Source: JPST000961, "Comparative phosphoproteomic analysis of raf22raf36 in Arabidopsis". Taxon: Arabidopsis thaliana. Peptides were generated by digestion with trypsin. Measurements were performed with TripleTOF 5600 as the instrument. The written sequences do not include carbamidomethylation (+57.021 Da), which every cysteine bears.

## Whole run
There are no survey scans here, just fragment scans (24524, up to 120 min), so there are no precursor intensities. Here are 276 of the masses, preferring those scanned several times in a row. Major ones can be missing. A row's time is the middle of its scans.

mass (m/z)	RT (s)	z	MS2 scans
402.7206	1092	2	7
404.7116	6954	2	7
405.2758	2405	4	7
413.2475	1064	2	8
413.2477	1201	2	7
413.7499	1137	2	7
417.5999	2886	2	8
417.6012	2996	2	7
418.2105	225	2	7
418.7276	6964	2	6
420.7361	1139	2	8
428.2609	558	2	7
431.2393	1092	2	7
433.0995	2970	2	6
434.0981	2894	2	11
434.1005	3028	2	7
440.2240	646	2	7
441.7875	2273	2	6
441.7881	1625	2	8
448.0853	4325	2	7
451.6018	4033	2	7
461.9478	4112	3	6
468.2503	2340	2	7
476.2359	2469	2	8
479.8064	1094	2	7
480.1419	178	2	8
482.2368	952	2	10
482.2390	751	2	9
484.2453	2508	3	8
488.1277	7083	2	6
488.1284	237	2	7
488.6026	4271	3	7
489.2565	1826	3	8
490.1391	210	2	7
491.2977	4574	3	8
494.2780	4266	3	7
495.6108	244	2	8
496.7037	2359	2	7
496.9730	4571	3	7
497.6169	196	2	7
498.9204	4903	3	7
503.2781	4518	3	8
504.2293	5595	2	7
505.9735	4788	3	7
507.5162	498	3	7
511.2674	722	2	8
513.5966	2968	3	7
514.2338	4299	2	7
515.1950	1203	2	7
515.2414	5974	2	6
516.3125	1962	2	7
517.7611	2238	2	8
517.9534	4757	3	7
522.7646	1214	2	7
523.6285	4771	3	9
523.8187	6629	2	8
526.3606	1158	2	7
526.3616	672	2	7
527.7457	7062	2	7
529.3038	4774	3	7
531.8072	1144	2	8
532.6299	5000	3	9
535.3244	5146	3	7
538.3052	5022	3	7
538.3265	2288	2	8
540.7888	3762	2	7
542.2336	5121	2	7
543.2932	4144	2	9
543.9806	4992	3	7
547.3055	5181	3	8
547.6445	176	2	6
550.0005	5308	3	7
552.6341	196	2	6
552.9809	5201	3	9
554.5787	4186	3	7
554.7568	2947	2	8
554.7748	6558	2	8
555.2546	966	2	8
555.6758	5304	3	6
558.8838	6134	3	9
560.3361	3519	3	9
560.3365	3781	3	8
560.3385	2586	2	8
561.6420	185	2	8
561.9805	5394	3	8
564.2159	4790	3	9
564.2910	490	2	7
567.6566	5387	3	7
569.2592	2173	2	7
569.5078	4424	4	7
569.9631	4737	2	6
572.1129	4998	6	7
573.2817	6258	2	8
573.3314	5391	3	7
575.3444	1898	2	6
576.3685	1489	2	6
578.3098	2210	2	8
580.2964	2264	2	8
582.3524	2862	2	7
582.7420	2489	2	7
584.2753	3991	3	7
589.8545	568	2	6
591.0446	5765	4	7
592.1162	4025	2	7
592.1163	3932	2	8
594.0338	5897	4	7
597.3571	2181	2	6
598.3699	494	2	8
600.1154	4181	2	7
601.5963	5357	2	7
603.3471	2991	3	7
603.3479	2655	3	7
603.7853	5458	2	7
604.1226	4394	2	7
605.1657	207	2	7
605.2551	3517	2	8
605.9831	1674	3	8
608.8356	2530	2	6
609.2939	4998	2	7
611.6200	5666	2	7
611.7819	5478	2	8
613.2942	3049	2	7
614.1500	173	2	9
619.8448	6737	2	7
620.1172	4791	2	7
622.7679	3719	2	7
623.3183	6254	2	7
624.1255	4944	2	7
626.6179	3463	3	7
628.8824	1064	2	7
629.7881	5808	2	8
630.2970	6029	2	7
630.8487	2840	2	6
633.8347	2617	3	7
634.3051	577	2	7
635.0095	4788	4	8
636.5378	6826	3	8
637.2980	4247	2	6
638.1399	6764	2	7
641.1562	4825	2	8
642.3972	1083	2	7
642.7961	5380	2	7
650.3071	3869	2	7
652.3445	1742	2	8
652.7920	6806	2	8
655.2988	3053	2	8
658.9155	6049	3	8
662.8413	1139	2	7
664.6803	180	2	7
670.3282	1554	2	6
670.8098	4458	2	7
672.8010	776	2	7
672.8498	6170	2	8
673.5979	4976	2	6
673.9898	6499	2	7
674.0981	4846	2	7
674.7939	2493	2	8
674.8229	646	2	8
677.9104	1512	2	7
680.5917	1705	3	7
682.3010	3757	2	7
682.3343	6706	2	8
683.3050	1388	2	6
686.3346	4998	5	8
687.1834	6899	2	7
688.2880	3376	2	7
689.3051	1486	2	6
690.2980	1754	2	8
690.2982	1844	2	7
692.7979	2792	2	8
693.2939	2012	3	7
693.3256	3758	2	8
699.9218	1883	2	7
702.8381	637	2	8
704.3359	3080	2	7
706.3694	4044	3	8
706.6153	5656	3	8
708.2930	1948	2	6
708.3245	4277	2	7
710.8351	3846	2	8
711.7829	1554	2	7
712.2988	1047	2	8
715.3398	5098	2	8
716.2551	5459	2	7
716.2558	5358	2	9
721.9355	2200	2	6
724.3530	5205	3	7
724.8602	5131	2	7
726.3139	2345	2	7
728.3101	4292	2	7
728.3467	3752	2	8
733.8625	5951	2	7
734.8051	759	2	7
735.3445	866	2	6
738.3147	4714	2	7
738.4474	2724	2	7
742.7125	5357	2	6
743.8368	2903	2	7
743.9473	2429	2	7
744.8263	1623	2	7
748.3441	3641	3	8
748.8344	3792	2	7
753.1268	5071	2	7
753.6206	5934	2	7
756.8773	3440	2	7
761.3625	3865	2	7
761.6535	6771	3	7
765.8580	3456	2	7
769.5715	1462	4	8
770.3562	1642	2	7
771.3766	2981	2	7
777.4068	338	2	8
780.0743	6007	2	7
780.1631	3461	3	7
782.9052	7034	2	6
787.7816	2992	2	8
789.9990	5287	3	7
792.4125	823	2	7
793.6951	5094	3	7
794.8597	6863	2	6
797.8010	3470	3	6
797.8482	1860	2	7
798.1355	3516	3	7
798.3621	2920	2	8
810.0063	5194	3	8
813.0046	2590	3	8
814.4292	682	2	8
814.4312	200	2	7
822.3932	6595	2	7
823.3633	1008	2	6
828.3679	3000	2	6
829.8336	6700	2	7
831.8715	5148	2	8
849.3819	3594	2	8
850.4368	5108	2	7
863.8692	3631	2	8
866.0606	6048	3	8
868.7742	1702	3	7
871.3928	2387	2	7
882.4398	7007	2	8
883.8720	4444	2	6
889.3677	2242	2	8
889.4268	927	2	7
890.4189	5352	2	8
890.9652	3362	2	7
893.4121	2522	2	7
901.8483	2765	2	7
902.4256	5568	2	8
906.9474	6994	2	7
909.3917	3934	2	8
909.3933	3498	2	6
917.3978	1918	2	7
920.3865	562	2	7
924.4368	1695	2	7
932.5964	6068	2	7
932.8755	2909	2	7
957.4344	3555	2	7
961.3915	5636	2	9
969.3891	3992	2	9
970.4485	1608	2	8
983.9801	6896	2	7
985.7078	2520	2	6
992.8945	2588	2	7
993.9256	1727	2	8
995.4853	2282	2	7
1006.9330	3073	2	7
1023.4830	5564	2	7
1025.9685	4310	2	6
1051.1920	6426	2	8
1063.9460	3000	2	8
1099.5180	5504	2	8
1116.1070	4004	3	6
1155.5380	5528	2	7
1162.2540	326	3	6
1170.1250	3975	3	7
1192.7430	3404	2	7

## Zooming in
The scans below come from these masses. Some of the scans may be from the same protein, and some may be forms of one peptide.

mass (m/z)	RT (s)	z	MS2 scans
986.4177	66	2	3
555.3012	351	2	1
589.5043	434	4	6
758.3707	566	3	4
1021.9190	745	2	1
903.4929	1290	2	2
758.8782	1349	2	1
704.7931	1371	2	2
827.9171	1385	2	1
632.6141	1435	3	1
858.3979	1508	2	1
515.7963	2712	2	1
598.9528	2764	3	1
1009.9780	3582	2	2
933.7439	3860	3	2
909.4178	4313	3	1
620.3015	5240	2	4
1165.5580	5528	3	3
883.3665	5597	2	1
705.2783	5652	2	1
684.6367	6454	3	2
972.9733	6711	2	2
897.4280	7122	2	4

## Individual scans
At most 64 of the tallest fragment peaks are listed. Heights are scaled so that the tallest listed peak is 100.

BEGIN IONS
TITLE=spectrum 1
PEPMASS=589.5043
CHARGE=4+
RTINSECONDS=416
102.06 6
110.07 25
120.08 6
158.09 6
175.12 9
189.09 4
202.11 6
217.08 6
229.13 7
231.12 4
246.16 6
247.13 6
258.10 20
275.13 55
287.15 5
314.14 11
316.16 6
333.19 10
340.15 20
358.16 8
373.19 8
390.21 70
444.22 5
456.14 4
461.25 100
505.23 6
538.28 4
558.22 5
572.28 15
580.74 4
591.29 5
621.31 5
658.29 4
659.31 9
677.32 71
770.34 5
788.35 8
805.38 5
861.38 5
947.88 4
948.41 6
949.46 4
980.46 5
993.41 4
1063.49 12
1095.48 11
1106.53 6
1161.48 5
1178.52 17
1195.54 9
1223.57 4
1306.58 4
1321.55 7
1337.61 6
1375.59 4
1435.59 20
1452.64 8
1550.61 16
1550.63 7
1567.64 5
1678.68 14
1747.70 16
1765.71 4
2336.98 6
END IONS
Peak identities: y1 at 175.12, y2 at 246.16, y3 at 333.19, y4 at 390.21, y5 at 461.25, y7 at 677.32, y8 at 805.38, b2 at 275.13, b3 at 456.14, b7 at 993.41, b11 at 1321.55, b12 at 1435.59, b13 at 1550.61, b14 at 1678.68, b15 at 1765.71, b16 2+ at 947.88, y1-NH3 at 158.09, y2-NH3 at 229.13, y3-NH3 at 316.16, y4-NH3 at 373.19, y5-NH3 at 444.22, y6-H2O at 572.28, y7-H2O at 659.31, y8-NH3 at 788.35, y12-NH3 at 1161.48, b3-H3PO4 at 358.16, b4-H3PO4 at 505.23, b11-H3PO4 at 1223.57, b12-H3PO4 at 1337.61, b13-H3PO4 at 1452.64, b15-H2O at 1747.70, a2 at 247.13, internal SE-CO at 189.09, internal SE at 217.08, internal FSFR at 538.28, internal PSSGND at 558.22, immonium E at 102.06, immonium H at 110.07, immonium F at 120.08
What it could be:
1. HHT[Phospho]FSFRPSSGNDQSEAGSAR - 75%
2. HHTFS[Phospho]FRPSSGNDQSEAGSAR - 15%
Protein: Dormancy-associated protein homolog 3 (At1g56220, Q8LD26)

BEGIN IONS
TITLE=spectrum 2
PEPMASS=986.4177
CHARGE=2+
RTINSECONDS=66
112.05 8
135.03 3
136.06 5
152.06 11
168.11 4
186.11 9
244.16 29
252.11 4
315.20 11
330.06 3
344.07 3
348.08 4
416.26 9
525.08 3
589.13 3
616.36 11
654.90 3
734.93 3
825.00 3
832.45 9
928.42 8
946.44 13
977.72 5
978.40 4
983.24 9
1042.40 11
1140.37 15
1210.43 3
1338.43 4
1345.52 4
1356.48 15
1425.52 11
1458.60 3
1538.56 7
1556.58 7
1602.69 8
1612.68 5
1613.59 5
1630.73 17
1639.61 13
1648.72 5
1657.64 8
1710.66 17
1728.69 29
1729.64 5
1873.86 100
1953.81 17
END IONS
Peak identities: y2 at 244.16, y3 at 315.20, y4 at 416.26, y6 at 616.36, y8 at 832.45, b10 at 1140.37, b12 at 1356.48, b14 at 1556.58, b15 at 1657.64, b16 at 1728.69, b10-H3PO4 at 1042.40, b11-NH3 at 1210.43, b12-H2O at 1338.43, b13-H3PO4 at 1345.52, b13-H2O at 1425.52, b14-H3PO4 at 1458.60, b14-H2O at 1538.56, b15-H2O at 1639.61, b16-H3PO4 at 1630.73, b16-H2O at 1710.66
What it could be:
1. [Acetyl]-ASENNGS[Phospho]RSDSESITAPK - 40%
2. [Acetyl]-ASENNGSRS[Phospho]DSESITAPK - 35%
3. [Acetyl]-AS[Phospho]ENNGSRSDSESITAPK - 10%
Protein: GDP-mannose 4,6 dehydratase 2 (MUR1, P93031)

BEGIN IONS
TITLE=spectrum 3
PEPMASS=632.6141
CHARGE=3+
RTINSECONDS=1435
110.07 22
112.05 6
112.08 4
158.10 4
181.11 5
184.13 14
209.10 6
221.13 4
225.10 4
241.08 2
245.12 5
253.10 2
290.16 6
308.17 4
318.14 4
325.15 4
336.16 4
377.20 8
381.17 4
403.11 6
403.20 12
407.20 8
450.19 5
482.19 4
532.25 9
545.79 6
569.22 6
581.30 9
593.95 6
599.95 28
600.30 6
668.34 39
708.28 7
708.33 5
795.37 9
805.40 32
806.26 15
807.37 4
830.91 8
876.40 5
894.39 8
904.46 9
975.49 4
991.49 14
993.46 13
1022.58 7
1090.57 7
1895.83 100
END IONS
Peak identities: y5 at 581.30, y6 at 668.34, y7 at 805.40, y7 2+ at 403.20, y8 at 904.46, y9 at 991.49, y10 at 1090.57, y10 2+ at 545.79, b2 at 209.10, b3 at 308.17, b7 at 806.26, y1-NH3 at 158.10, y2-NH3 at 245.12, y15-H3PO4 2+ at 795.37, y16-H3PO4 2+ at 830.91, b3-H2O at 290.16, b4-H3PO4 at 377.20, b7-H3PO4 at 708.28, b8-H3PO4 at 807.37, b9-H3PO4 at 894.39, b10-H3PO4 at 993.46, a2 at 181.11, prec-H3PO4 3+ at 599.95, prec at 1895.83, internal HS at 225.10, internal STF-H2O at 318.14, internal STF at 336.16, immonium H at 110.07, immonium R-NH3 at 112.08
What it could be:
1. HAVS[Phospho]ESDVSVHSTFASR - 80%
2. HAVSES[Phospho]DVSVHSTFASR - 20%
Protein: Glutamate decarboxylase 1 (GAD1, Q42521)

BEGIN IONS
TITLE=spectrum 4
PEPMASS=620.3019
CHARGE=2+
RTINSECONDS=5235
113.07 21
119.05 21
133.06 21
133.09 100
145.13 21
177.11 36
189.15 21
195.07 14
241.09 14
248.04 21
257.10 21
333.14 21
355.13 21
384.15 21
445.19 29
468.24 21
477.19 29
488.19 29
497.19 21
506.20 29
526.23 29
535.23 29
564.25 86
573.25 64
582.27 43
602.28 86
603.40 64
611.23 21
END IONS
Peak identities: none
What it could be: not identified

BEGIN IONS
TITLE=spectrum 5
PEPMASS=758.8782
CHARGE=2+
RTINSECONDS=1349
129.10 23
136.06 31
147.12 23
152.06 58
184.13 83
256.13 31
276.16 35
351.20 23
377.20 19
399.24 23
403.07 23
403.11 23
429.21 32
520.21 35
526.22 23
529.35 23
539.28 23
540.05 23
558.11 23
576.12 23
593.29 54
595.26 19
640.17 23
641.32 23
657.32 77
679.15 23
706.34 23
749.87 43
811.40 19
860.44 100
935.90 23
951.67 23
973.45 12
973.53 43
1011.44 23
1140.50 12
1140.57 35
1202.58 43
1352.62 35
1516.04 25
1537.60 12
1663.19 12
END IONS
Peak identities: y1 at 147.12, y2 at 276.16, y3 at 377.20, y5 at 593.29, y6 at 706.34, y8 at 860.44, y9 at 973.53, y11 at 1202.58, b4 at 429.21, b6 at 657.32, b8 at 811.40, b11 at 1140.57, b5-H2O at 526.22, b13-H2O at 1352.62, prec-H2O 2+ at 749.87
What it could be:
1. KGENDLPGLTDTEK - 90%
Protein: Small ribosomal subunit protein eS6z (RPS6A, O48549)

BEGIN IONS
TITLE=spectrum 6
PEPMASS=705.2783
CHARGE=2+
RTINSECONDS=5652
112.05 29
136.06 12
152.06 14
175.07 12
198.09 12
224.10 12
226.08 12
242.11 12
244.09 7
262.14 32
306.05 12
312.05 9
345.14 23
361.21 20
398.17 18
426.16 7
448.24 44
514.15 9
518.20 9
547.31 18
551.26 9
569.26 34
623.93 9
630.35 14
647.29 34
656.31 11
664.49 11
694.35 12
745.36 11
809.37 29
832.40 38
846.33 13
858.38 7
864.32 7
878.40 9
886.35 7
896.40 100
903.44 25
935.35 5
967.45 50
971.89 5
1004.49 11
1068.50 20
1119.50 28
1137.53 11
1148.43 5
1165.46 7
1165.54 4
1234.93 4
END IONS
Peak identities: y2 at 262.14, y3 at 361.21, y4 at 448.24, y5 at 547.31, y6 at 694.35, y7 at 809.37, y8 at 896.40, y9 at 967.45, y10 at 1068.50, b2 at 175.07, b5 at 514.15, b11 at 1148.43, y6-CH4SO at 630.35, y7-CH4SO at 745.36, y8-CH4SO at 832.40, y8-H2O at 878.40, y9-CH4SO at 903.44, y10-CH4SO at 1004.49, y11-H3PO4 at 1137.53, y11-H3PO4 2+ at 569.26, b3-H3PO4 at 244.09, b4-H3PO4 at 345.14, b9-H3PO4 at 864.32, b12-H3PO4 at 1165.46, prec-H3PO4 2+ at 656.31
What it could be:
1. SSS[Phospho]TASDM[Oxidation]VSVDK - 90%
Protein: Transcription factor bHLH130 (BHLH130, Q66GR3)

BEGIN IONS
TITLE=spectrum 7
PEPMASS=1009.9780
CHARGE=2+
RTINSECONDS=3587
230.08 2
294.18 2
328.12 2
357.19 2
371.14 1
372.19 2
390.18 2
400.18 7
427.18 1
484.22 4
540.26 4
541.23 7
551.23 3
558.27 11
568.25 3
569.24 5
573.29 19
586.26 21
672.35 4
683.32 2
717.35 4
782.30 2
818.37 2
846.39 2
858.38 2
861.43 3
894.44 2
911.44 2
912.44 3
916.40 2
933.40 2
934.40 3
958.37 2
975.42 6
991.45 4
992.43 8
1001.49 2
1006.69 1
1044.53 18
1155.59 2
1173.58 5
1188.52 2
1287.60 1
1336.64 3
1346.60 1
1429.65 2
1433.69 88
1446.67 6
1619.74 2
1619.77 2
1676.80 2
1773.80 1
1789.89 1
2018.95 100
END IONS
Peak identities: y5 at 573.29, y6 at 672.35, y9 at 1044.53, y10 at 1173.58, y11 at 1336.64, y12 at 1433.69, y12 2+ at 717.35, y13 at 1619.77, y14 at 1676.80, y15 at 1789.89, b2 at 230.08, b4 at 400.18, b5 at 586.26, b6 at 683.32, b7 at 846.39, b8 at 975.42, b12 at 1446.67, b15 at 1773.80, y10-H2O at 1155.59, b5-H2O at 568.25, b5-NH3 at 569.24, b12-NH3 at 1429.65, a4 at 372.19, a5 at 558.27, a7 at 818.37, prec at 2018.95, internal PDD at 328.12, internal LGW at 357.19, internal VPDD at 427.18
What it could be:
1. NN[Deamidated]LGWPYEPFQVPDDVK - 75%
2. N[Deamidated]NLGWPYEPFQVPDDVK - 20%
Protein: Transketolase-1, chloroplastic (TKL-1, Q8RWV0)

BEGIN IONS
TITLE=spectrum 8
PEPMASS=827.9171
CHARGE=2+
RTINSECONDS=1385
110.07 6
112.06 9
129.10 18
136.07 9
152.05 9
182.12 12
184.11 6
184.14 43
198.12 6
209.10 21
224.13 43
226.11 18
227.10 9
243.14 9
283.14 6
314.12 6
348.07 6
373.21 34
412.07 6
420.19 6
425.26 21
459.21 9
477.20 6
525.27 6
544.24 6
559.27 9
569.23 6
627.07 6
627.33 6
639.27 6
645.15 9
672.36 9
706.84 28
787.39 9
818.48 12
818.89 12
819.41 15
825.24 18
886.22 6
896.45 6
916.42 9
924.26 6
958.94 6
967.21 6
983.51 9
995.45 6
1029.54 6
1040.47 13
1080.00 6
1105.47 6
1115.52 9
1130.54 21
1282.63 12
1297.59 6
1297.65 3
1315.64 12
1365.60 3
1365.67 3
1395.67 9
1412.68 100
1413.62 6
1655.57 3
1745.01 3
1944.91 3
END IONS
Peak identities: y3 at 373.21, y5 at 559.27, y6 at 672.36, y7 at 787.39, y8 at 916.42, y9 at 1029.54, y10 at 1130.54, y12 at 1315.64, y13 at 1412.68, y13 2+ at 706.84, b2 at 243.14, b5 at 525.27, b9 at 983.51, b12 at 1282.63, y1-H2O at 129.10, y12-H2O at 1297.65, y13-NH3 at 1395.67, b2-NH3 at 226.11, prec-H2O 2+ at 818.89, prec-NH3 2+ at 819.41, internal EP-H2O at 209.10, internal EP at 227.10, internal PNA at 283.14, internal TIED at 459.21
What it could be:
1. NKPNATIEDLGEPEK - 99%
Protein: PsbP domain-containing protein 6, chloroplastic (PPD6, Q9LXX5)

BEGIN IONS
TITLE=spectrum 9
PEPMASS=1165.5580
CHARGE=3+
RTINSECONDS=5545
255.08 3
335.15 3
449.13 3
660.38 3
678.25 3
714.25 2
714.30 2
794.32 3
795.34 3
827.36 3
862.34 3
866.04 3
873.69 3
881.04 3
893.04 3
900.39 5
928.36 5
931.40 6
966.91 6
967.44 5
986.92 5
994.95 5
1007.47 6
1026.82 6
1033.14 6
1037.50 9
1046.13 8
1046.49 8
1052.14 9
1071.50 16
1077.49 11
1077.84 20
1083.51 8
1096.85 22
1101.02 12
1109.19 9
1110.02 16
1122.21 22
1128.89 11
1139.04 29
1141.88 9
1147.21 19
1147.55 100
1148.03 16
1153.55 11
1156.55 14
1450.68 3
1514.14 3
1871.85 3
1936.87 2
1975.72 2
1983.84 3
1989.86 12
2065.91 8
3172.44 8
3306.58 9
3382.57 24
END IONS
Peak identities: none
What it could be: unknown

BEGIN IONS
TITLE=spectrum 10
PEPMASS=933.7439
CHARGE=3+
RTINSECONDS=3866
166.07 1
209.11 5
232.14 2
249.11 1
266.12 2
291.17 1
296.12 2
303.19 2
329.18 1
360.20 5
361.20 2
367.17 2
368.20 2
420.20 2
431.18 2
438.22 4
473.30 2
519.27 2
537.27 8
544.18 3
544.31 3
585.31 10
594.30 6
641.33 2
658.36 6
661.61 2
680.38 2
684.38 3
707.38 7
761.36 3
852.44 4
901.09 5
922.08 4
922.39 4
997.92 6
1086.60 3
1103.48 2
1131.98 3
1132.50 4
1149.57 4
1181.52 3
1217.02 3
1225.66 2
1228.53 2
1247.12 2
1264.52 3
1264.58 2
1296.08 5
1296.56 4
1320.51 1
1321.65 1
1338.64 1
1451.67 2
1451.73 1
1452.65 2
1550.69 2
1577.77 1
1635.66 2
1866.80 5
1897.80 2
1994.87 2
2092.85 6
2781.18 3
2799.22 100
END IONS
Peak identities: y2 at 232.14, y3 at 303.19, y4 at 360.20, y5 at 473.30, y6 at 544.31, y7 at 658.36, y9 at 852.44, y13 2+ at 641.33, y14 at 1338.64, y20 at 2092.85, y21 2+ at 1103.48, y22 2+ at 1131.98, y23 2+ at 1181.52, y24 2+ at 1217.02, y26 2+ at 1296.08, b2 at 209.11, b3 at 266.12, b4 at 367.17, b5 at 438.22, b6 at 537.27, b7 at 594.30, b8 at 707.38, y12-H2O at 1149.57, y13-NH3 at 1264.58, y14-NH3 at 1321.65, y15-H2O at 1451.67, y15-NH3 at 1452.65, y19-H3PO4 at 1897.80, y20-H3PO4 at 1994.87, y20-H3PO4 2+ at 997.92, y23-H3PO4 2+ at 1132.50, y26-H3PO4 2+ at 1247.12, b5-H2O at 420.20, b6-H2O at 519.27, prec-H3PO4 3+ at 901.09, prec at 2799.22
What it could be:
1. AHGTAVGLPS[Phospho]EDDMGNSEVGHNALGAGR - 50%
2. AHGTAVGLPSEDDMGNS[Phospho]EVGHNALGAGR - 45%
Protein: 2,3-bisphosphoglycerate-independent phosphoglycerate mutase 1 (PGM1, O04499) (or a close relative)

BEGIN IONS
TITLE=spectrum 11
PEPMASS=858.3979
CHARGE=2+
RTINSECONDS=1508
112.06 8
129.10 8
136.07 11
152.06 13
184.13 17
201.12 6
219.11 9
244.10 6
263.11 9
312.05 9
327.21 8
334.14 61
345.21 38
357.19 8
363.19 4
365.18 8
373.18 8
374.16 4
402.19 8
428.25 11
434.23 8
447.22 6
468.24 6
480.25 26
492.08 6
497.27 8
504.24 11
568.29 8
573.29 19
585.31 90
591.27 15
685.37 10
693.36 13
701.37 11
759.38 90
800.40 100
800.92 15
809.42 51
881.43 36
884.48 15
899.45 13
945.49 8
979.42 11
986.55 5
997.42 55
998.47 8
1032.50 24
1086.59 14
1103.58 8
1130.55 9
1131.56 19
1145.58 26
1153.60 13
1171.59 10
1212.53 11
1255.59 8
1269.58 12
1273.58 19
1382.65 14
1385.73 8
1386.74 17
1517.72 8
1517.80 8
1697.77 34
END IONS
Peak identities: y3 at 345.21, y9 at 997.42, y11 at 1212.53, y12 at 1269.58, y13 at 1382.65, b2 at 219.11, b3 at 334.14, b4 at 447.22, b5 at 504.24, b6 at 591.27, b9 at 945.49, b11 at 1103.58, y1-H2O at 129.10, y3-H2O at 327.21, y4-H3PO4 at 428.25, y9-H3PO4 at 899.45, y9-H2O at 979.42, y12-H3PO4 at 1171.59, b6-H2O at 573.29, b7-H2O at 701.37, b13-H3PO4 at 1273.58, prec-H3PO4 2+ at 809.42, internal DLGS at 373.18
What it could be:
1. AFDLGSKPEGTST[Phospho]PTK - 85%
2. AFDLGSKPEGTS[Phospho]TPTK - 5%
Protein: Uncharacterized protein At5g02240 (At5g02240, Q94EG6)

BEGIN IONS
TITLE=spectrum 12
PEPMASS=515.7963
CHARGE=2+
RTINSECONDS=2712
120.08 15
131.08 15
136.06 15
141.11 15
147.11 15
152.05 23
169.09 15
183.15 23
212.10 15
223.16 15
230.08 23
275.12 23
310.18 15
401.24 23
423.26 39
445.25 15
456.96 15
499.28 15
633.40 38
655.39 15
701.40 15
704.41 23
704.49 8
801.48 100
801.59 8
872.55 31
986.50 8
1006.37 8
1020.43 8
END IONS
Peak identities: y1 at 147.11, y2 at 310.18, y3 at 423.26, y5 at 633.40, y6 at 704.41, y7 at 801.48, y7 2+ at 401.24, y8 at 872.55, b3-H2O at 212.10, a2 at 131.08, internal PAPLLY at 655.39
What it could be:
1. ASAPAPLLYK - 90%
Protein: Transketolase-1, chloroplastic (TKL-1, Q8RWV0)

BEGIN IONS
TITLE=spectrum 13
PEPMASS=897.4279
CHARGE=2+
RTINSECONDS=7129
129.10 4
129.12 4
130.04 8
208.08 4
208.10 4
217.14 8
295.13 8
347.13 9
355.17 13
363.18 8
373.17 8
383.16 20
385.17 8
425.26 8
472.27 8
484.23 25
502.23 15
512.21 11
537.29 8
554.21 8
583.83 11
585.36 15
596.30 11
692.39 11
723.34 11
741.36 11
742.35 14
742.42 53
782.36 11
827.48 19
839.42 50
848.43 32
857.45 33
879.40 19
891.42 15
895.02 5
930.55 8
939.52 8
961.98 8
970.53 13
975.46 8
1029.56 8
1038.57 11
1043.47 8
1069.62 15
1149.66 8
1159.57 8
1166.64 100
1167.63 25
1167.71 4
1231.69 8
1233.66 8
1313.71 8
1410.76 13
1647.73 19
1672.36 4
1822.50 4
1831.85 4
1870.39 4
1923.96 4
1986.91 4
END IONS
Peak identities: y4 at 472.27, y6 at 742.42, y7 at 857.45, y8 at 970.53, y9 at 1069.62, y10 at 1166.64, y10 2+ at 583.83, y11 at 1313.71, y12 at 1410.76, b14 at 1647.73, y1-H2O at 129.10, y10-NH3 at 1149.66, b4-H3PO4 at 383.16, b8-H3PO4 at 839.42, prec-H3PO4 2+ at 848.43, y10 isotope at 1167.63
What it could be:
1. [Acetyl]-SSS[Phospho]PFPVLDNRPIDK - 45%
2. [Acetyl]-S[Phospho]SSPFPVLDNRPIDK - 35%
3. [Acetyl]-SS[Phospho]SPFPVLDNRPIDK - 15%
Protein: SAP domain-containing protein (AXX17_At4g45060, A0A178V0X9)

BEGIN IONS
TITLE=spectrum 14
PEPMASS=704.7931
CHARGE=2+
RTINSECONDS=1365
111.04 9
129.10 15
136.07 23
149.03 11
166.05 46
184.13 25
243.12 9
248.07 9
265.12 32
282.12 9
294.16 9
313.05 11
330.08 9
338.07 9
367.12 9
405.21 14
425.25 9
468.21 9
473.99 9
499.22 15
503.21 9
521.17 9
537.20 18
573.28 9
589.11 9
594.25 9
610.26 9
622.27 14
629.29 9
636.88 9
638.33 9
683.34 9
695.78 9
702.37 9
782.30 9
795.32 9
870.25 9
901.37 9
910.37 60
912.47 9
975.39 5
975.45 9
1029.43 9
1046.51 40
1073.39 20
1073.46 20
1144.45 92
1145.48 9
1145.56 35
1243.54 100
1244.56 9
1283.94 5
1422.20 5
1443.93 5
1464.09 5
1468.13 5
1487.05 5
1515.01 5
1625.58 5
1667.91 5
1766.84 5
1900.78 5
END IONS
Peak identities: y1 at 166.05, y2 at 265.12, y4 at 499.22, b6 at 610.26, b8 at 782.30, b9 at 910.37, b10 at 1073.46, b10 2+ at 537.20, b11 at 1144.45, b12 at 1243.54, b12 2+ at 622.27, b5-H3PO4 at 425.25, b10-H3PO4 at 975.45, b11-H3PO4 at 1046.51, b12-H3PO4 at 1145.56, b12-H3PO4 2+ at 573.28, prec-H2O 2+ at 695.78
What it could be:
1. KGS[Phospho]GLSGDQYAVM[Oxidation] - 55%
2. KGSGLS[Phospho]GDQYAVM[Oxidation] - 45%
Protein: Uncharacterized protein (C24_LOCUS13025, A0A5S9XD64)

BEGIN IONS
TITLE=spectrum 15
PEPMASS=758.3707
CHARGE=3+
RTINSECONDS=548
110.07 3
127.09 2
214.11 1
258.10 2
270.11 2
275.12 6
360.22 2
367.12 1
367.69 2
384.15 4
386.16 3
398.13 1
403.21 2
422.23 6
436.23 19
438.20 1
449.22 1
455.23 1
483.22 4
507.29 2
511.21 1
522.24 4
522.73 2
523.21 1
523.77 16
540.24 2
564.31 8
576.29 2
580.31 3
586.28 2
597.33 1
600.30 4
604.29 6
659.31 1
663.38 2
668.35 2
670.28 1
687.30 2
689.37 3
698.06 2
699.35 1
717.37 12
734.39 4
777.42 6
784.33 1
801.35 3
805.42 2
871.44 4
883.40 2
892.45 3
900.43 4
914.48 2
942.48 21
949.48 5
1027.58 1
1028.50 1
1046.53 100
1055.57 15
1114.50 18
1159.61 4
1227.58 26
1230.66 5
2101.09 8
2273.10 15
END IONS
Peak identities: none
What it could be: unassigned

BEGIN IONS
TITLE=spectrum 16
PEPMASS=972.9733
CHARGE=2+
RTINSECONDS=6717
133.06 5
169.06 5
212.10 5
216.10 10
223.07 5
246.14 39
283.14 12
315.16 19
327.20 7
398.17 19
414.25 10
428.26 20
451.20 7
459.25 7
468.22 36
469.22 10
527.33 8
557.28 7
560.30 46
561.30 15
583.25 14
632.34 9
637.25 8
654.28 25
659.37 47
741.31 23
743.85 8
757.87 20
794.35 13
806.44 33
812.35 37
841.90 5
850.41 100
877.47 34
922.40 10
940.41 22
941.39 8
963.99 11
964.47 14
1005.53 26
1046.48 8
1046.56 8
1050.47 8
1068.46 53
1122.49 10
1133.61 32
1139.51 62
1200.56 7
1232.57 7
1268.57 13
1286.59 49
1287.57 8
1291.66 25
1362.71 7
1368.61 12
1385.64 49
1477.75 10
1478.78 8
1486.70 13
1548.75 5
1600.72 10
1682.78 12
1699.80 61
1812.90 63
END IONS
Peak identities: none
What it could be: no reliable match

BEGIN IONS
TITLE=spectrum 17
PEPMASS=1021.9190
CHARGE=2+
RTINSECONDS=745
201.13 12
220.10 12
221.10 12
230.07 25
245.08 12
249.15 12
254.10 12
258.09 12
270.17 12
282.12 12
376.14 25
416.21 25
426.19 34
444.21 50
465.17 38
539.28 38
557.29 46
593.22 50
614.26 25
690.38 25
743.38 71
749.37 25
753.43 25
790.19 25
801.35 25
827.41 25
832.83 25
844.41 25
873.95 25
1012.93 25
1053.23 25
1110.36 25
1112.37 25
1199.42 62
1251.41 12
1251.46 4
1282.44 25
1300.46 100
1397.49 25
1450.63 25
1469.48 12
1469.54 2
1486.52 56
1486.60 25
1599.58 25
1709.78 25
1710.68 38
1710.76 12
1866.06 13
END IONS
Peak identities: y4 at 465.17, y5 at 593.22, y9 at 1112.37, y10 at 1199.42, y11 at 1300.46, y12 at 1486.52, y13 at 1599.58, b2 at 230.07, b4 at 444.21, b5 at 557.29, b6 at 743.38, b7 at 844.41, b12 at 1450.63, b14 at 1709.78, y11-H2O at 1282.44, y12-NH3 at 1469.54, b4-H2O at 426.19, b5-H2O at 539.28, b7-NH3 at 827.41, a4 at 416.21, prec-H2O 2+ at 1012.93, internal DE at 245.08, b14 isotope at 1710.76
What it could be:
1. DNLTLWTSDM[Oxidation]QEQMDEA - 98%
Protein: 14-3-3-like protein G-BOX factor 14 lambda (GRF6, P48349) (or a close relative)

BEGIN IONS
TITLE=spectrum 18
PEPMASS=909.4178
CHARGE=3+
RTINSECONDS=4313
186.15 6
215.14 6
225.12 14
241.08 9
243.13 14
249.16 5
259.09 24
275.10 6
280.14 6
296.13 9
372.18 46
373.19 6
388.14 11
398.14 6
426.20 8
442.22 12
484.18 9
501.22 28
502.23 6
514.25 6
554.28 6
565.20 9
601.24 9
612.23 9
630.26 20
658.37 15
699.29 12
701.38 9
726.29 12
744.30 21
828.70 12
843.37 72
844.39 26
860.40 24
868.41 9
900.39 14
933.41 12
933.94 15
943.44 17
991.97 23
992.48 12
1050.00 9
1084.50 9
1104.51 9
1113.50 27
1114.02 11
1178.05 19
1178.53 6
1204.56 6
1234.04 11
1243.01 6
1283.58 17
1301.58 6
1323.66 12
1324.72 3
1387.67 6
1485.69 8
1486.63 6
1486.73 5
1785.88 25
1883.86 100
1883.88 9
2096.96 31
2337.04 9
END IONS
Peak identities: y7 at 868.41, y9 at 1084.50, y12 at 1283.58, y18 at 1883.86, y19 2+ at 991.97, y20 at 2096.96, y21 2+ at 1113.50, y22 2+ at 1178.05, y23 3+ at 828.70, b2 at 243.13, b3 at 372.18, b4 at 501.22, b5 at 630.26, b6 at 744.30, b7 at 843.37, y4-H3PO4 at 442.22, y7-NH3 2+ at 426.20, y14-H3PO4 at 1387.67, y15-H3PO4 at 1486.73, y18-H3PO4 at 1785.88, y18-H2O 2+ at 933.41, y18-NH3 2+ at 933.94, y21-H2O 2+ at 1104.51, y23-NH3 2+ at 1234.04, b2-H2O at 225.12, b5-H2O at 612.23, b6-H2O at 726.29, b22-NH3 at 2337.04, a2 at 215.14, internal EE-H2O at 241.08, internal EE at 259.09, internal EEE at 388.14, internal PTTVD at 514.25, y19 2+ isotope at 992.48, y22 2+ isotope at 1178.53
What it could be:
1. [Acetyl]-SIEEENVPTTVDSGAADTTVKS[Phospho]PEK - 95%
Protein: Histone H1.2 (At2g30620, P26569)

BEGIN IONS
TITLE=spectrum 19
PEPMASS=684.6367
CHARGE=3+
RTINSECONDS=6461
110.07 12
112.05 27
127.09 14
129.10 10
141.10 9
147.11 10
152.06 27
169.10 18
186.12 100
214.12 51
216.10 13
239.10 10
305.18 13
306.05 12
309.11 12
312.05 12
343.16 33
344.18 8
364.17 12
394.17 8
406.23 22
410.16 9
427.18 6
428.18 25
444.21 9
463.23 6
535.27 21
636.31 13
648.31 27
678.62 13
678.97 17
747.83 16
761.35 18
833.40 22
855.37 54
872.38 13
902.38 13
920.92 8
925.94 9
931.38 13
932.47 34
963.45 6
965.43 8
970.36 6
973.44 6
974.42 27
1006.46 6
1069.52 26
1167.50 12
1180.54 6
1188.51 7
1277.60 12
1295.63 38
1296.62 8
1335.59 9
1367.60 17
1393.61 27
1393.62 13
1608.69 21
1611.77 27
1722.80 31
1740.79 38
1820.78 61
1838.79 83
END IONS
Peak identities: y1 at 147.11, y3 at 305.18, y4 at 406.23, y5 at 535.27, y6 at 636.31, y8 at 931.38, y10 at 1167.50, y12 at 1393.61, y13 2+ at 747.83, y14 at 1608.69, y15 2+ at 855.37, y16 at 1838.79, b2 at 214.12, b3 at 343.16, b4 at 444.21, y1-H2O at 129.10, y8-H3PO4 at 833.40, y9-H3PO4 at 932.47, y10-H3PO4 at 1069.52, y12-H3PO4 at 1295.63, y12-H3PO4 2+ at 648.31, y15-H3PO4 at 1611.77, y16-H3PO4 at 1740.79, y16-H2O at 1820.78, b4-NH3 at 427.18, a2 at 186.12, prec-H2O 3+ at 678.62, prec-NH3 3+ at 678.97, internal TN at 216.10, internal PEH at 364.17, internal PEHV at 463.23, immonium H at 110.07, y12-H3PO4 isotope at 1296.62
What it could be:
1. NVETNTPEHVS[Phospho]QTETSAK - 95%
Protein: RAF-like serine/threonine-protein kinase 24 (RAF24, O64768)

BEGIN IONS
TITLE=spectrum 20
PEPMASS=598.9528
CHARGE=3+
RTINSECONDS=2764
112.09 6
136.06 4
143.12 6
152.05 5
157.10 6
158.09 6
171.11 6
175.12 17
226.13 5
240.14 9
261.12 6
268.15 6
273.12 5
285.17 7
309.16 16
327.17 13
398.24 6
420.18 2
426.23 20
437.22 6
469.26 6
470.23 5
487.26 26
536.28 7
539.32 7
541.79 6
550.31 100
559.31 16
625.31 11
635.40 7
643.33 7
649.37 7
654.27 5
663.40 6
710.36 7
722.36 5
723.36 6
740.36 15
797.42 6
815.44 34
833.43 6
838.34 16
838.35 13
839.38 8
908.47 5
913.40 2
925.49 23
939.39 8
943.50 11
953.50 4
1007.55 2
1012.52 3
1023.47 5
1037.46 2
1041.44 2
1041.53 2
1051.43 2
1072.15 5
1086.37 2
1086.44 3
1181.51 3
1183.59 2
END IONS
Peak identities: y1 at 175.12, y4 at 487.26, y5 at 654.27, y7 at 838.35, y8 at 939.39, y9 at 1086.44, b2 at 171.11, y1-NH3 at 158.09, y4-H2O at 469.26, y4-NH3 at 470.23, y7-H3PO4 at 740.36, y10-H2O at 1181.51, y15-H2O 2+ at 839.38, a2 at 143.12, internal PTQ-H2O at 309.16, internal PTQ at 327.17, internal PTQV at 426.23, internal PTQVL at 539.32, immonium R-NH3 at 112.09
What it could be:
1. VAPTQVLM[Oxidation]TPSS[Phospho]PQSR - 95%
Protein: AT-hook motif nuclear-localized protein 10 (AHL10, O22812)

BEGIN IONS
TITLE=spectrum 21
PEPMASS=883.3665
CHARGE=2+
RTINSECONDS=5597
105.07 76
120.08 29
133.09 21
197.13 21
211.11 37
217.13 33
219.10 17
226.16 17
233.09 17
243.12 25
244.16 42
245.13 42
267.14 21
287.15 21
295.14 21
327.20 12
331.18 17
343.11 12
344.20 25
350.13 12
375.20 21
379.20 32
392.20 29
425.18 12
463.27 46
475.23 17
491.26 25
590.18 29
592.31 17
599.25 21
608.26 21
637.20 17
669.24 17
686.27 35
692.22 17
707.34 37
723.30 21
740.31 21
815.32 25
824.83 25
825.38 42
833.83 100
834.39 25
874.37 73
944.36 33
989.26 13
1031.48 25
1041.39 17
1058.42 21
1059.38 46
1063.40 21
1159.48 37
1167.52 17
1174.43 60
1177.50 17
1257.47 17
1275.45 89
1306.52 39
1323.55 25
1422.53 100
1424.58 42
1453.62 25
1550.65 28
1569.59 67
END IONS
Peak identities: y2 at 244.16, y3 at 425.18, y5 at 599.25, y6 at 686.27, y7 at 815.32, y8 at 944.36, y9 at 1059.38, y10 at 1174.43, y11 at 1275.45, y12 at 1422.53, y13 at 1569.59, y14 2+ at 833.83, b2 at 197.13, b3 at 344.20, b4 at 491.26, b5 at 592.31, b6 at 707.34, y3-H3PO4 at 327.20, y6-NH3 at 669.24, y9-H2O at 1041.39, y11-H3PO4 at 1177.50, y11-H2O at 1257.47, y14-H2O 2+ at 824.83, b12-H2O at 1323.55, b13-H3PO4 at 1424.58, a4 at 463.27, prec-H3PO4 2+ at 834.39, prec-H2O 2+ at 874.37, internal PF-CO at 217.13, internal PF at 245.13, internal FF at 295.14, internal PFFTDD at 723.30, immonium F at 120.08
What it could be:
1. VPFFTDDEESSST[Phospho]PK - 95%
Protein: Nuclear pore complex protein NUP98A (NUP98A, Q8RY25)

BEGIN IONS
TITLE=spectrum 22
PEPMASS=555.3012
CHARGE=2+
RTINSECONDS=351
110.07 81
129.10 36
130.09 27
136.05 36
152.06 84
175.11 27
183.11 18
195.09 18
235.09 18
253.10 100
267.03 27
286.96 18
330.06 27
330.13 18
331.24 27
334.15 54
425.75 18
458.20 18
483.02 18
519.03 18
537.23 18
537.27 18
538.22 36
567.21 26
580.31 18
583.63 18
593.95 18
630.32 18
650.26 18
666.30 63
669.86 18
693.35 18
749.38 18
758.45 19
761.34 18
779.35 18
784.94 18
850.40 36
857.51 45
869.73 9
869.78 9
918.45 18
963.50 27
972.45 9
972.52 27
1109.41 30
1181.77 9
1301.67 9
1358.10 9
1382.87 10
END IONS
Peak identities: y3 at 331.24, y7 at 758.45, y8 at 857.51, y9 at 972.52, b2 at 253.10, b5 at 538.22, b6 at 666.30, b7 at 779.35, b8 at 850.40, b9 at 963.50, y1-H2O at 129.10, y1-NH3 at 130.09, b2-H2O at 235.09, b3-H2O at 334.15, b7-H2O at 761.34, internal DVD at 330.13, immonium H at 110.07
What it could be:
1. HDVDAQIALK - 99%
Protein: Phosphoglucomutase, chloroplastic (PGMP, Q9SCY0)

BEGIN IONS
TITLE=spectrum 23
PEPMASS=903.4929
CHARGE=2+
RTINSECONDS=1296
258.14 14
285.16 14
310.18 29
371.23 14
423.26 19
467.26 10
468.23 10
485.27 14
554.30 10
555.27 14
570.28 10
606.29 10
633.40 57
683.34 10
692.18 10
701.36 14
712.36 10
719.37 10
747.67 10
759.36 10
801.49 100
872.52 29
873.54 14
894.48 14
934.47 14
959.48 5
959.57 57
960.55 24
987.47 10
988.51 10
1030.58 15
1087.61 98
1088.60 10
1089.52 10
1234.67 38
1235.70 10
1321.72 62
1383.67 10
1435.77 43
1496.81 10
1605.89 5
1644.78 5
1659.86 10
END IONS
Compared with scan 12, this peptide measures about 775.39 Da heavier. Recurring here: scan 12's y2, y3, y5 and y7.
Peak identities: y2 at 310.18, y3 at 423.26, y5 at 633.40, y7 at 801.49, y8 at 872.52, y9 at 959.57, y10 at 1030.58, y11 at 1087.61, y12 at 1234.67, y13 at 1321.72, y14 at 1435.77, y16 at 1605.89, b3 at 258.14, b4 at 371.23, b5 at 485.27, b7 at 719.37, b10 at 934.47, b15 at 1383.67, b16 at 1496.81, b17 at 1659.86, b5-H2O at 467.26, b5-NH3 at 468.23, b6-H2O at 554.30, b6-NH3 at 555.27, b7-H2O at 701.36, b8-NH3 at 759.36, b11-H2O at 987.47, b11-NH3 at 988.51, prec-H2O 2+ at 894.48, internal GIN at 285.16, y8 isotope at 873.54, y11 isotope at 1088.60, y12 isotope at 1235.70
What it could be:
1. SIGINSFGASAPAPLLYK - 99%
Protein: Transketolase-1, chloroplastic (TKL-1, Q8RWV0)

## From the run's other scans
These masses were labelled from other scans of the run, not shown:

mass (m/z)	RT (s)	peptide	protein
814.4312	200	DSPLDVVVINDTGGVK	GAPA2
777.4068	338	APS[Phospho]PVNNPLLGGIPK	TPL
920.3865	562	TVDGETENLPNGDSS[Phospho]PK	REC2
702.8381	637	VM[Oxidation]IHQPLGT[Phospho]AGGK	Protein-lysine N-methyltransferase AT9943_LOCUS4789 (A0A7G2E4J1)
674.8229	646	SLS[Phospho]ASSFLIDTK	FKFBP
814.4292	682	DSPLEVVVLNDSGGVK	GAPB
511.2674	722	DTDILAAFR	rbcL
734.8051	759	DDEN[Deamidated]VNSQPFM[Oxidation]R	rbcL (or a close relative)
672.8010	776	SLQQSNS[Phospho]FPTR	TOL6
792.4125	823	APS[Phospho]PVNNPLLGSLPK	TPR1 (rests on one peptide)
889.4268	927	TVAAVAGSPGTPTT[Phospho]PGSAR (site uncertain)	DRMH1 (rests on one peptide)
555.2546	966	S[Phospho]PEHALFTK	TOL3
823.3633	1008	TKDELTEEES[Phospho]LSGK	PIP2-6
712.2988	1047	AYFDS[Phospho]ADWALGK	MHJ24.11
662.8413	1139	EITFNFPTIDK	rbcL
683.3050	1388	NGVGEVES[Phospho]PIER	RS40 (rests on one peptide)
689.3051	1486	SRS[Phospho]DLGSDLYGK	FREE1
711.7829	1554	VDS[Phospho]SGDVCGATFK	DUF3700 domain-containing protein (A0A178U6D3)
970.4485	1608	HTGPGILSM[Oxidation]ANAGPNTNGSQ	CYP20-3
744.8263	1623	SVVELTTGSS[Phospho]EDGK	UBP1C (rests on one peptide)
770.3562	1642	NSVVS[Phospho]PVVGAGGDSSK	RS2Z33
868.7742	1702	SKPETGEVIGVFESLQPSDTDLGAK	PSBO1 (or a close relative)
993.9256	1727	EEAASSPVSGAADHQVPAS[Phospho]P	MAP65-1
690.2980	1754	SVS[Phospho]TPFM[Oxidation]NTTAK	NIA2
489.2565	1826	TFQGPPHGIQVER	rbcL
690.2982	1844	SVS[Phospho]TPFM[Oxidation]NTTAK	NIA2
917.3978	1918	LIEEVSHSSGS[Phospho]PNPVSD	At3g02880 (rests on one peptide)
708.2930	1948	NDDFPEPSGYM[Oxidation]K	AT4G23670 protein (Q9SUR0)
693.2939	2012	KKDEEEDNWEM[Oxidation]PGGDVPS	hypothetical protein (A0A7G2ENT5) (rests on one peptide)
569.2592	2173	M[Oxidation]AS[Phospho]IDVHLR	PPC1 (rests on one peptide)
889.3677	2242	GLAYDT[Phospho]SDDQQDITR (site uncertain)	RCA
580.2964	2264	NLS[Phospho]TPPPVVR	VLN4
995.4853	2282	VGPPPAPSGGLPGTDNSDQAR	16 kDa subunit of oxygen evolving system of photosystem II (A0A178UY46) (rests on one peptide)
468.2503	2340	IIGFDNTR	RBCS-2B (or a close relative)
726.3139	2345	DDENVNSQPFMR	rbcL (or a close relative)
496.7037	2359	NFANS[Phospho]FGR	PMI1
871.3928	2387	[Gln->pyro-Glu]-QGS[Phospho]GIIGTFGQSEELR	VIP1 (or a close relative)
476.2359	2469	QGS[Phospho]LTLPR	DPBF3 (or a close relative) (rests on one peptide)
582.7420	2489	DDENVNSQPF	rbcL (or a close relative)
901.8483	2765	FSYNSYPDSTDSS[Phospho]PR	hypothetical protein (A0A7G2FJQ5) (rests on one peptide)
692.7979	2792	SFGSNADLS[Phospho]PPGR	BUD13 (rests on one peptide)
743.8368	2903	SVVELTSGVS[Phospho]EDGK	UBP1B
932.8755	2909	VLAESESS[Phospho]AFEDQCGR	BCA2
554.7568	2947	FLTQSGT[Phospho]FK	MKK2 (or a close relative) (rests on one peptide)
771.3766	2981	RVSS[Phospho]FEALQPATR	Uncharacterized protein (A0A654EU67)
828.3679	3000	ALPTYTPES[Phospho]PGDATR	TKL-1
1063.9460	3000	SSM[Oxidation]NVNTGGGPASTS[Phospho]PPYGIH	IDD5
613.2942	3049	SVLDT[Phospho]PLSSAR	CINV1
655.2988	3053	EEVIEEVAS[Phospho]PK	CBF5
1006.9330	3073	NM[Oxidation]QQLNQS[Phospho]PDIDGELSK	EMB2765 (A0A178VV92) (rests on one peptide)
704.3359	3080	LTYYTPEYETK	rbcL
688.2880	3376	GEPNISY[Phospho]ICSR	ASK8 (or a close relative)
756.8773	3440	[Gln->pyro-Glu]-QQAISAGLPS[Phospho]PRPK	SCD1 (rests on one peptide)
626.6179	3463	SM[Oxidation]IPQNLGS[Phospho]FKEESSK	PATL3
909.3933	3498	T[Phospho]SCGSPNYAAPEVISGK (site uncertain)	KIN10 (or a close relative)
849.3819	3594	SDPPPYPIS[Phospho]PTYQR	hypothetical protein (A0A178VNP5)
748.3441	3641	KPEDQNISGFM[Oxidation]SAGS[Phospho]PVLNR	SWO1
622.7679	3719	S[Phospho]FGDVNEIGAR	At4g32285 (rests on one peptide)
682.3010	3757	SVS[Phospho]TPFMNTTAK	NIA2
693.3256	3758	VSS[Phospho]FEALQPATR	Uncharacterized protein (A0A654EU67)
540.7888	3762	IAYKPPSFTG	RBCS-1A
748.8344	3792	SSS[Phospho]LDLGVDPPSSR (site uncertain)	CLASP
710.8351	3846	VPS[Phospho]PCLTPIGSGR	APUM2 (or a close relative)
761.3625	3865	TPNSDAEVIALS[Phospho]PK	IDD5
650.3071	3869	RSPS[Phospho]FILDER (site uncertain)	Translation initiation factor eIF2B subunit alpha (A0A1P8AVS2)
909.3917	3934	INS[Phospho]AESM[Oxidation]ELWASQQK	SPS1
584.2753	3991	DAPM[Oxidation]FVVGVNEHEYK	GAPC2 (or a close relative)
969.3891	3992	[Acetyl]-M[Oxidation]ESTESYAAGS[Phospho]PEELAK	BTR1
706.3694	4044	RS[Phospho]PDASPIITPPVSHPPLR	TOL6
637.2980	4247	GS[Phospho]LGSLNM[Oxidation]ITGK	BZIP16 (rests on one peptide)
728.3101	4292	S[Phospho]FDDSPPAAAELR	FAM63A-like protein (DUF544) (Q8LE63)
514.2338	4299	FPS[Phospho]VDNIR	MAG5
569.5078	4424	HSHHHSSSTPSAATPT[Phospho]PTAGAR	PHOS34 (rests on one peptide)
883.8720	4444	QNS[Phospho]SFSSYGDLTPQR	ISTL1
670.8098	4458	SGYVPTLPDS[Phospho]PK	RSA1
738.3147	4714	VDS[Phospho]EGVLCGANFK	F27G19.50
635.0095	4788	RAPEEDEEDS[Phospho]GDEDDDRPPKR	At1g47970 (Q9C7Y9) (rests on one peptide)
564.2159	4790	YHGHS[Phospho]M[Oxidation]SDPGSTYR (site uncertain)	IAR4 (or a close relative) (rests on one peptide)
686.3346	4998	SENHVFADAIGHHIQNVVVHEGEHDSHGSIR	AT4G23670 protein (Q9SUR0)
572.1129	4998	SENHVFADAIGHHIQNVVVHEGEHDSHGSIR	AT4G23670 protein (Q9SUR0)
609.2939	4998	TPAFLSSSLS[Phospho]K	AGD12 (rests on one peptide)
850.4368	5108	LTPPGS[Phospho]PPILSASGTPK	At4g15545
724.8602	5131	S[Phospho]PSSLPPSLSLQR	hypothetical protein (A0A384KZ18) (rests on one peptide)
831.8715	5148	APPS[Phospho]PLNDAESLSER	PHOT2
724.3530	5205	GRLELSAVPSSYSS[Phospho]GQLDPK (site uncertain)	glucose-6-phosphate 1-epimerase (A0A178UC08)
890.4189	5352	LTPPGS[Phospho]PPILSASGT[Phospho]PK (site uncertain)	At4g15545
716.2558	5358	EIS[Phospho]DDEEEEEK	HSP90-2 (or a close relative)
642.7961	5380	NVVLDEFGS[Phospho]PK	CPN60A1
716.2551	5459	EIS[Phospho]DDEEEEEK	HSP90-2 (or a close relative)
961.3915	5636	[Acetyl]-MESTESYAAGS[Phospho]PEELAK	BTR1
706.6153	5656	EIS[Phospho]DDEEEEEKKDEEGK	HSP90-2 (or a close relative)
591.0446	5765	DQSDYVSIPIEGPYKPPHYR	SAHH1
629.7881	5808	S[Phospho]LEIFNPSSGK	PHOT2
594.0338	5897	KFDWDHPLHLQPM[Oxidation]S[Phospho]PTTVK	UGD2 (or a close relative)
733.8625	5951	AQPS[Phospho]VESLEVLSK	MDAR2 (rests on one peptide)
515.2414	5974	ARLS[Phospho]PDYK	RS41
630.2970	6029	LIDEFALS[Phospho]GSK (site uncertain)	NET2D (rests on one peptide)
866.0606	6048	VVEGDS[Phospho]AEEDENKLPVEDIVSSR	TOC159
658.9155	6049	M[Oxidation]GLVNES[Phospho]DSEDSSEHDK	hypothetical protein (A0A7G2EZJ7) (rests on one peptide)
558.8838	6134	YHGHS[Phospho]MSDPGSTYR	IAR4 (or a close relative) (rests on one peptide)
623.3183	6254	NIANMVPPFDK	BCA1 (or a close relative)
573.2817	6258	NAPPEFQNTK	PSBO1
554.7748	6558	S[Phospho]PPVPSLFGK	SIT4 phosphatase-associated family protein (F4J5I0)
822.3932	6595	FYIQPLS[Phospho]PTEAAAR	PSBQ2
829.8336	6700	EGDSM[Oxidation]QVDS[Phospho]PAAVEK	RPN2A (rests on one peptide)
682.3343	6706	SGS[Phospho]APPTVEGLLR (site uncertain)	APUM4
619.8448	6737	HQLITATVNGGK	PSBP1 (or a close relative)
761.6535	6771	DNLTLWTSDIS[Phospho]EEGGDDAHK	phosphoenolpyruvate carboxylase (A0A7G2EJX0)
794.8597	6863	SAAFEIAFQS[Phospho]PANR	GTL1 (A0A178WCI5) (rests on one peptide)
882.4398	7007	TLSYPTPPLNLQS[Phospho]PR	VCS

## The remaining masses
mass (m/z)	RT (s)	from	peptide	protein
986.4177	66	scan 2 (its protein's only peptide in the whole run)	[Acetyl]-ASENNGS[Phospho]RSDSESITAPK (site uncertain)	MUR1 (rests on one peptide)
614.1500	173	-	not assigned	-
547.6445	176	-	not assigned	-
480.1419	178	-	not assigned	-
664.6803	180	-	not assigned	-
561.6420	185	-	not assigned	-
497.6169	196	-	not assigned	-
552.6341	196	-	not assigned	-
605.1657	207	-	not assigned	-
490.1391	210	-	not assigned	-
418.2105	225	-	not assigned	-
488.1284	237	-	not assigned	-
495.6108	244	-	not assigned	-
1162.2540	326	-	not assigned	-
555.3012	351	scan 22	HDVDAQIALK	PGMP
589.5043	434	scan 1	HHT[Phospho]FSFRPSSGNDQSEAGSAR (site uncertain)	At1g56220
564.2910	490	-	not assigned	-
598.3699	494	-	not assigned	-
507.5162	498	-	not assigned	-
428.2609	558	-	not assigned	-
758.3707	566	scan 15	not assigned	-
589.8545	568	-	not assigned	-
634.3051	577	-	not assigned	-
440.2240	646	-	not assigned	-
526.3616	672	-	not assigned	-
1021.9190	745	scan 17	DNLTLWTSDM[Oxidation]QEQMDEA	GRF6 (or a close relative)
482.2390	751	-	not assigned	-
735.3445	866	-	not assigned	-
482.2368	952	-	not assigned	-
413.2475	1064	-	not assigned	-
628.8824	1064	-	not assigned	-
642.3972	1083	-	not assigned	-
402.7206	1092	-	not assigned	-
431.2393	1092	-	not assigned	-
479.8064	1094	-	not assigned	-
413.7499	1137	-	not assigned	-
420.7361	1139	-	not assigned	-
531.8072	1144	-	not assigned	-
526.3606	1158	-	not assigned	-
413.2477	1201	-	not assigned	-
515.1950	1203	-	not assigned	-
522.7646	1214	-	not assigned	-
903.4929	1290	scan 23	SIGINSFGASAPAPLLYK	TKL-1
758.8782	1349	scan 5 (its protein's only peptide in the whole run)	KGENDLPGLTDTEK	RPS6A (rests on one peptide)
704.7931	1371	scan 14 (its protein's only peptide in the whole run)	KGS[Phospho]GLSGDQYAVM[Oxidation] (site uncertain)	Uncharacterized protein (A0A5S9XD64) (rests on one peptide)
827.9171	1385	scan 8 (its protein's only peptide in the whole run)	NKPNATIEDLGEPEK	PPD6 (rests on one peptide)
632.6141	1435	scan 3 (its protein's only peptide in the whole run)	HAVS[Phospho]ESDVSVHSTFASR (site uncertain)	GAD1 (rests on one peptide)
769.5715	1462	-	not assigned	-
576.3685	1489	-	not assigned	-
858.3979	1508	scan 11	AFDLGSKPEGTST[Phospho]PTK (site uncertain)	At5g02240
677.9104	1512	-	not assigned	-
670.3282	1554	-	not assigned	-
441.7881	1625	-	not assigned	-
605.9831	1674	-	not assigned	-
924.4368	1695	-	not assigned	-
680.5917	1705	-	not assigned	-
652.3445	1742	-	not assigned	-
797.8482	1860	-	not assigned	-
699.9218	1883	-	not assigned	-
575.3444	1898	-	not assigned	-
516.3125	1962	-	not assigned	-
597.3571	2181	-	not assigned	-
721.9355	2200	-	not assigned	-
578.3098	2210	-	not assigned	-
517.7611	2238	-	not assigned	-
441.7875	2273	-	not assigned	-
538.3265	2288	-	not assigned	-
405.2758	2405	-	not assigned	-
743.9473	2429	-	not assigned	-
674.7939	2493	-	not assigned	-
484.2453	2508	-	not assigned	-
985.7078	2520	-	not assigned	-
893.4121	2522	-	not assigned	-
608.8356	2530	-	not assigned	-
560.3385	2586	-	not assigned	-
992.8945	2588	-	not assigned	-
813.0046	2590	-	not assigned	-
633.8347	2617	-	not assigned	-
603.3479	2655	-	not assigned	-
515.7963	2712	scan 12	ASAPAPLLYK	TKL-1
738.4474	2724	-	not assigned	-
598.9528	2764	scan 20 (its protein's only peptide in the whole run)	VAPTQVLM[Oxidation]TPSS[Phospho]PQSR	AHL10 (rests on one peptide)
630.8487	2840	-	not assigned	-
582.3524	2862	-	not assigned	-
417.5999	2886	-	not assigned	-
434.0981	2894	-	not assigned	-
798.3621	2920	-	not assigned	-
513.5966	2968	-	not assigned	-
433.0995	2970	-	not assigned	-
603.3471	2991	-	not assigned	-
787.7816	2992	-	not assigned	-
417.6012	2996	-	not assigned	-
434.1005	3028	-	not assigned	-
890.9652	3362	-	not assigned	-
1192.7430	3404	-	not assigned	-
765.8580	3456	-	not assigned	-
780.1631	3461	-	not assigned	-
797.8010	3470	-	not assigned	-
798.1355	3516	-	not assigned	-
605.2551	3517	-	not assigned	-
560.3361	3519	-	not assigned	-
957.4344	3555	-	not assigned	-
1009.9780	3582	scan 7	NN[Deamidated]LGWPYEPFQVPDDVK (site uncertain)	TKL-1
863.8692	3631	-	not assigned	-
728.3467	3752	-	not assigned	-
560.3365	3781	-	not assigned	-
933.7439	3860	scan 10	AHGTAVGLPS[Phospho]EDDMGNSEVGHNALGAGR (site uncertain)	PGM1 (or a close relative)
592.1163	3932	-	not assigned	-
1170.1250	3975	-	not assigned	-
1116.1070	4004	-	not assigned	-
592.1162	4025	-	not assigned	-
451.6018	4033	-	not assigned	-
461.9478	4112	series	likely a PEG-type polymer or detergent, in a series with steps of C2H4O	-
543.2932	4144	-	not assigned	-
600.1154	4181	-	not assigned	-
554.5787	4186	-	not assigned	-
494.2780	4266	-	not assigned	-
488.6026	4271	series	likely a PEG-type polymer or detergent, in a series with steps of C2H4O	-
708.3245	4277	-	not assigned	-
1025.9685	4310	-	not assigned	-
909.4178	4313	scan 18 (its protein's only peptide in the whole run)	[Acetyl]-SIEEENVPTTVDSGAADTTVKS[Phospho]PEK	At2g30620 (rests on one peptide)
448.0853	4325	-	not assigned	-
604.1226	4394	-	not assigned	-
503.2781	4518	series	likely a PEG-type polymer or detergent, in a series with steps of C2H4O	-
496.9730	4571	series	likely a PEG-type polymer or detergent, in a series with steps of C2H4O	-
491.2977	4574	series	likely a PEG-type polymer or detergent, in a series with steps of C2H4O	-
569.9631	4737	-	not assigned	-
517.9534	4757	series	likely a PEG-type polymer or detergent, in a series with steps of C2H4O	-
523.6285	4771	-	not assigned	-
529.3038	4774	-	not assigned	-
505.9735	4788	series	likely a PEG-type polymer or detergent, in a series with steps of C2H4O	-
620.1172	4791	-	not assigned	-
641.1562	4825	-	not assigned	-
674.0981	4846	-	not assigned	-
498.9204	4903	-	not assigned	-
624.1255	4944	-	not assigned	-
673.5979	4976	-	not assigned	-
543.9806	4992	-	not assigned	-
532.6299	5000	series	likely a PEG-type polymer or detergent, in a series with steps of C2H4O	-
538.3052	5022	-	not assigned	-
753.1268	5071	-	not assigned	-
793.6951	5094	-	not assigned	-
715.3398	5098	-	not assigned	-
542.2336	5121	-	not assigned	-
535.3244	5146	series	likely a PEG-type polymer or detergent, in a series with steps of C2H4O	-
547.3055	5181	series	likely a PEG-type polymer or detergent, in a series with steps of C2H4O	-
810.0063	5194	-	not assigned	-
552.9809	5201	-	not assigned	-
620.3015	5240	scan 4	not assigned	-
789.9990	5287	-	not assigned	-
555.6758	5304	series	likely a PEG-type polymer or detergent, in a series with steps of C2H4O	-
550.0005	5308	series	likely a PEG-type polymer or detergent, in a series with steps of C2H4O	-
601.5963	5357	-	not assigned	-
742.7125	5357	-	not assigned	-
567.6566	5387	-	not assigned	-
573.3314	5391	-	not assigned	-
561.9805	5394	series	likely a PEG-type polymer or detergent, in a series with steps of C2H4O	-
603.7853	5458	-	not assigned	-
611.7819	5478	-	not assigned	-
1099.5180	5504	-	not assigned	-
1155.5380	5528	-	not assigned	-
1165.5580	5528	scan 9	not assigned	-
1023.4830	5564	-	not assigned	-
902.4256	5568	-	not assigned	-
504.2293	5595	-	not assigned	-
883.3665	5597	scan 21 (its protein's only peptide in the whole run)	VPFFTDDEESSST[Phospho]PK	NUP98A (rests on one peptide)
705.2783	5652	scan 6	SSS[Phospho]TASDM[Oxidation]VSVDK	BHLH130
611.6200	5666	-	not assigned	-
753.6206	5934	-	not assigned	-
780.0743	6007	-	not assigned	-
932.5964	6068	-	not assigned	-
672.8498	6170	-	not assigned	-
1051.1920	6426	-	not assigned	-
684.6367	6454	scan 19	NVETNTPEHVS[Phospho]QTETSAK	RAF24
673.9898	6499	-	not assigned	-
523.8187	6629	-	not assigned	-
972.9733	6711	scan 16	not assigned	-
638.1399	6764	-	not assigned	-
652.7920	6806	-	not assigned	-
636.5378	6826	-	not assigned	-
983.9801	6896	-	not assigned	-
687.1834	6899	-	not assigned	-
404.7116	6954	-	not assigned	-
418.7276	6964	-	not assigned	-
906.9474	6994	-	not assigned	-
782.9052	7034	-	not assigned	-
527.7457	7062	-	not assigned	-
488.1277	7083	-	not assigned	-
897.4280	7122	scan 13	[Acetyl]-SSS[Phospho]PFPVLDNRPIDK (site uncertain)	SAP domain-containing protein (A0A178V0X9)

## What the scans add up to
- Scans 7, 12 and 23: 3 peptides of Transketolase-1, chloroplastic (TKL-1, Q8RWV0). These scans cover residues 354-370 and 707-724 of its 741 residues.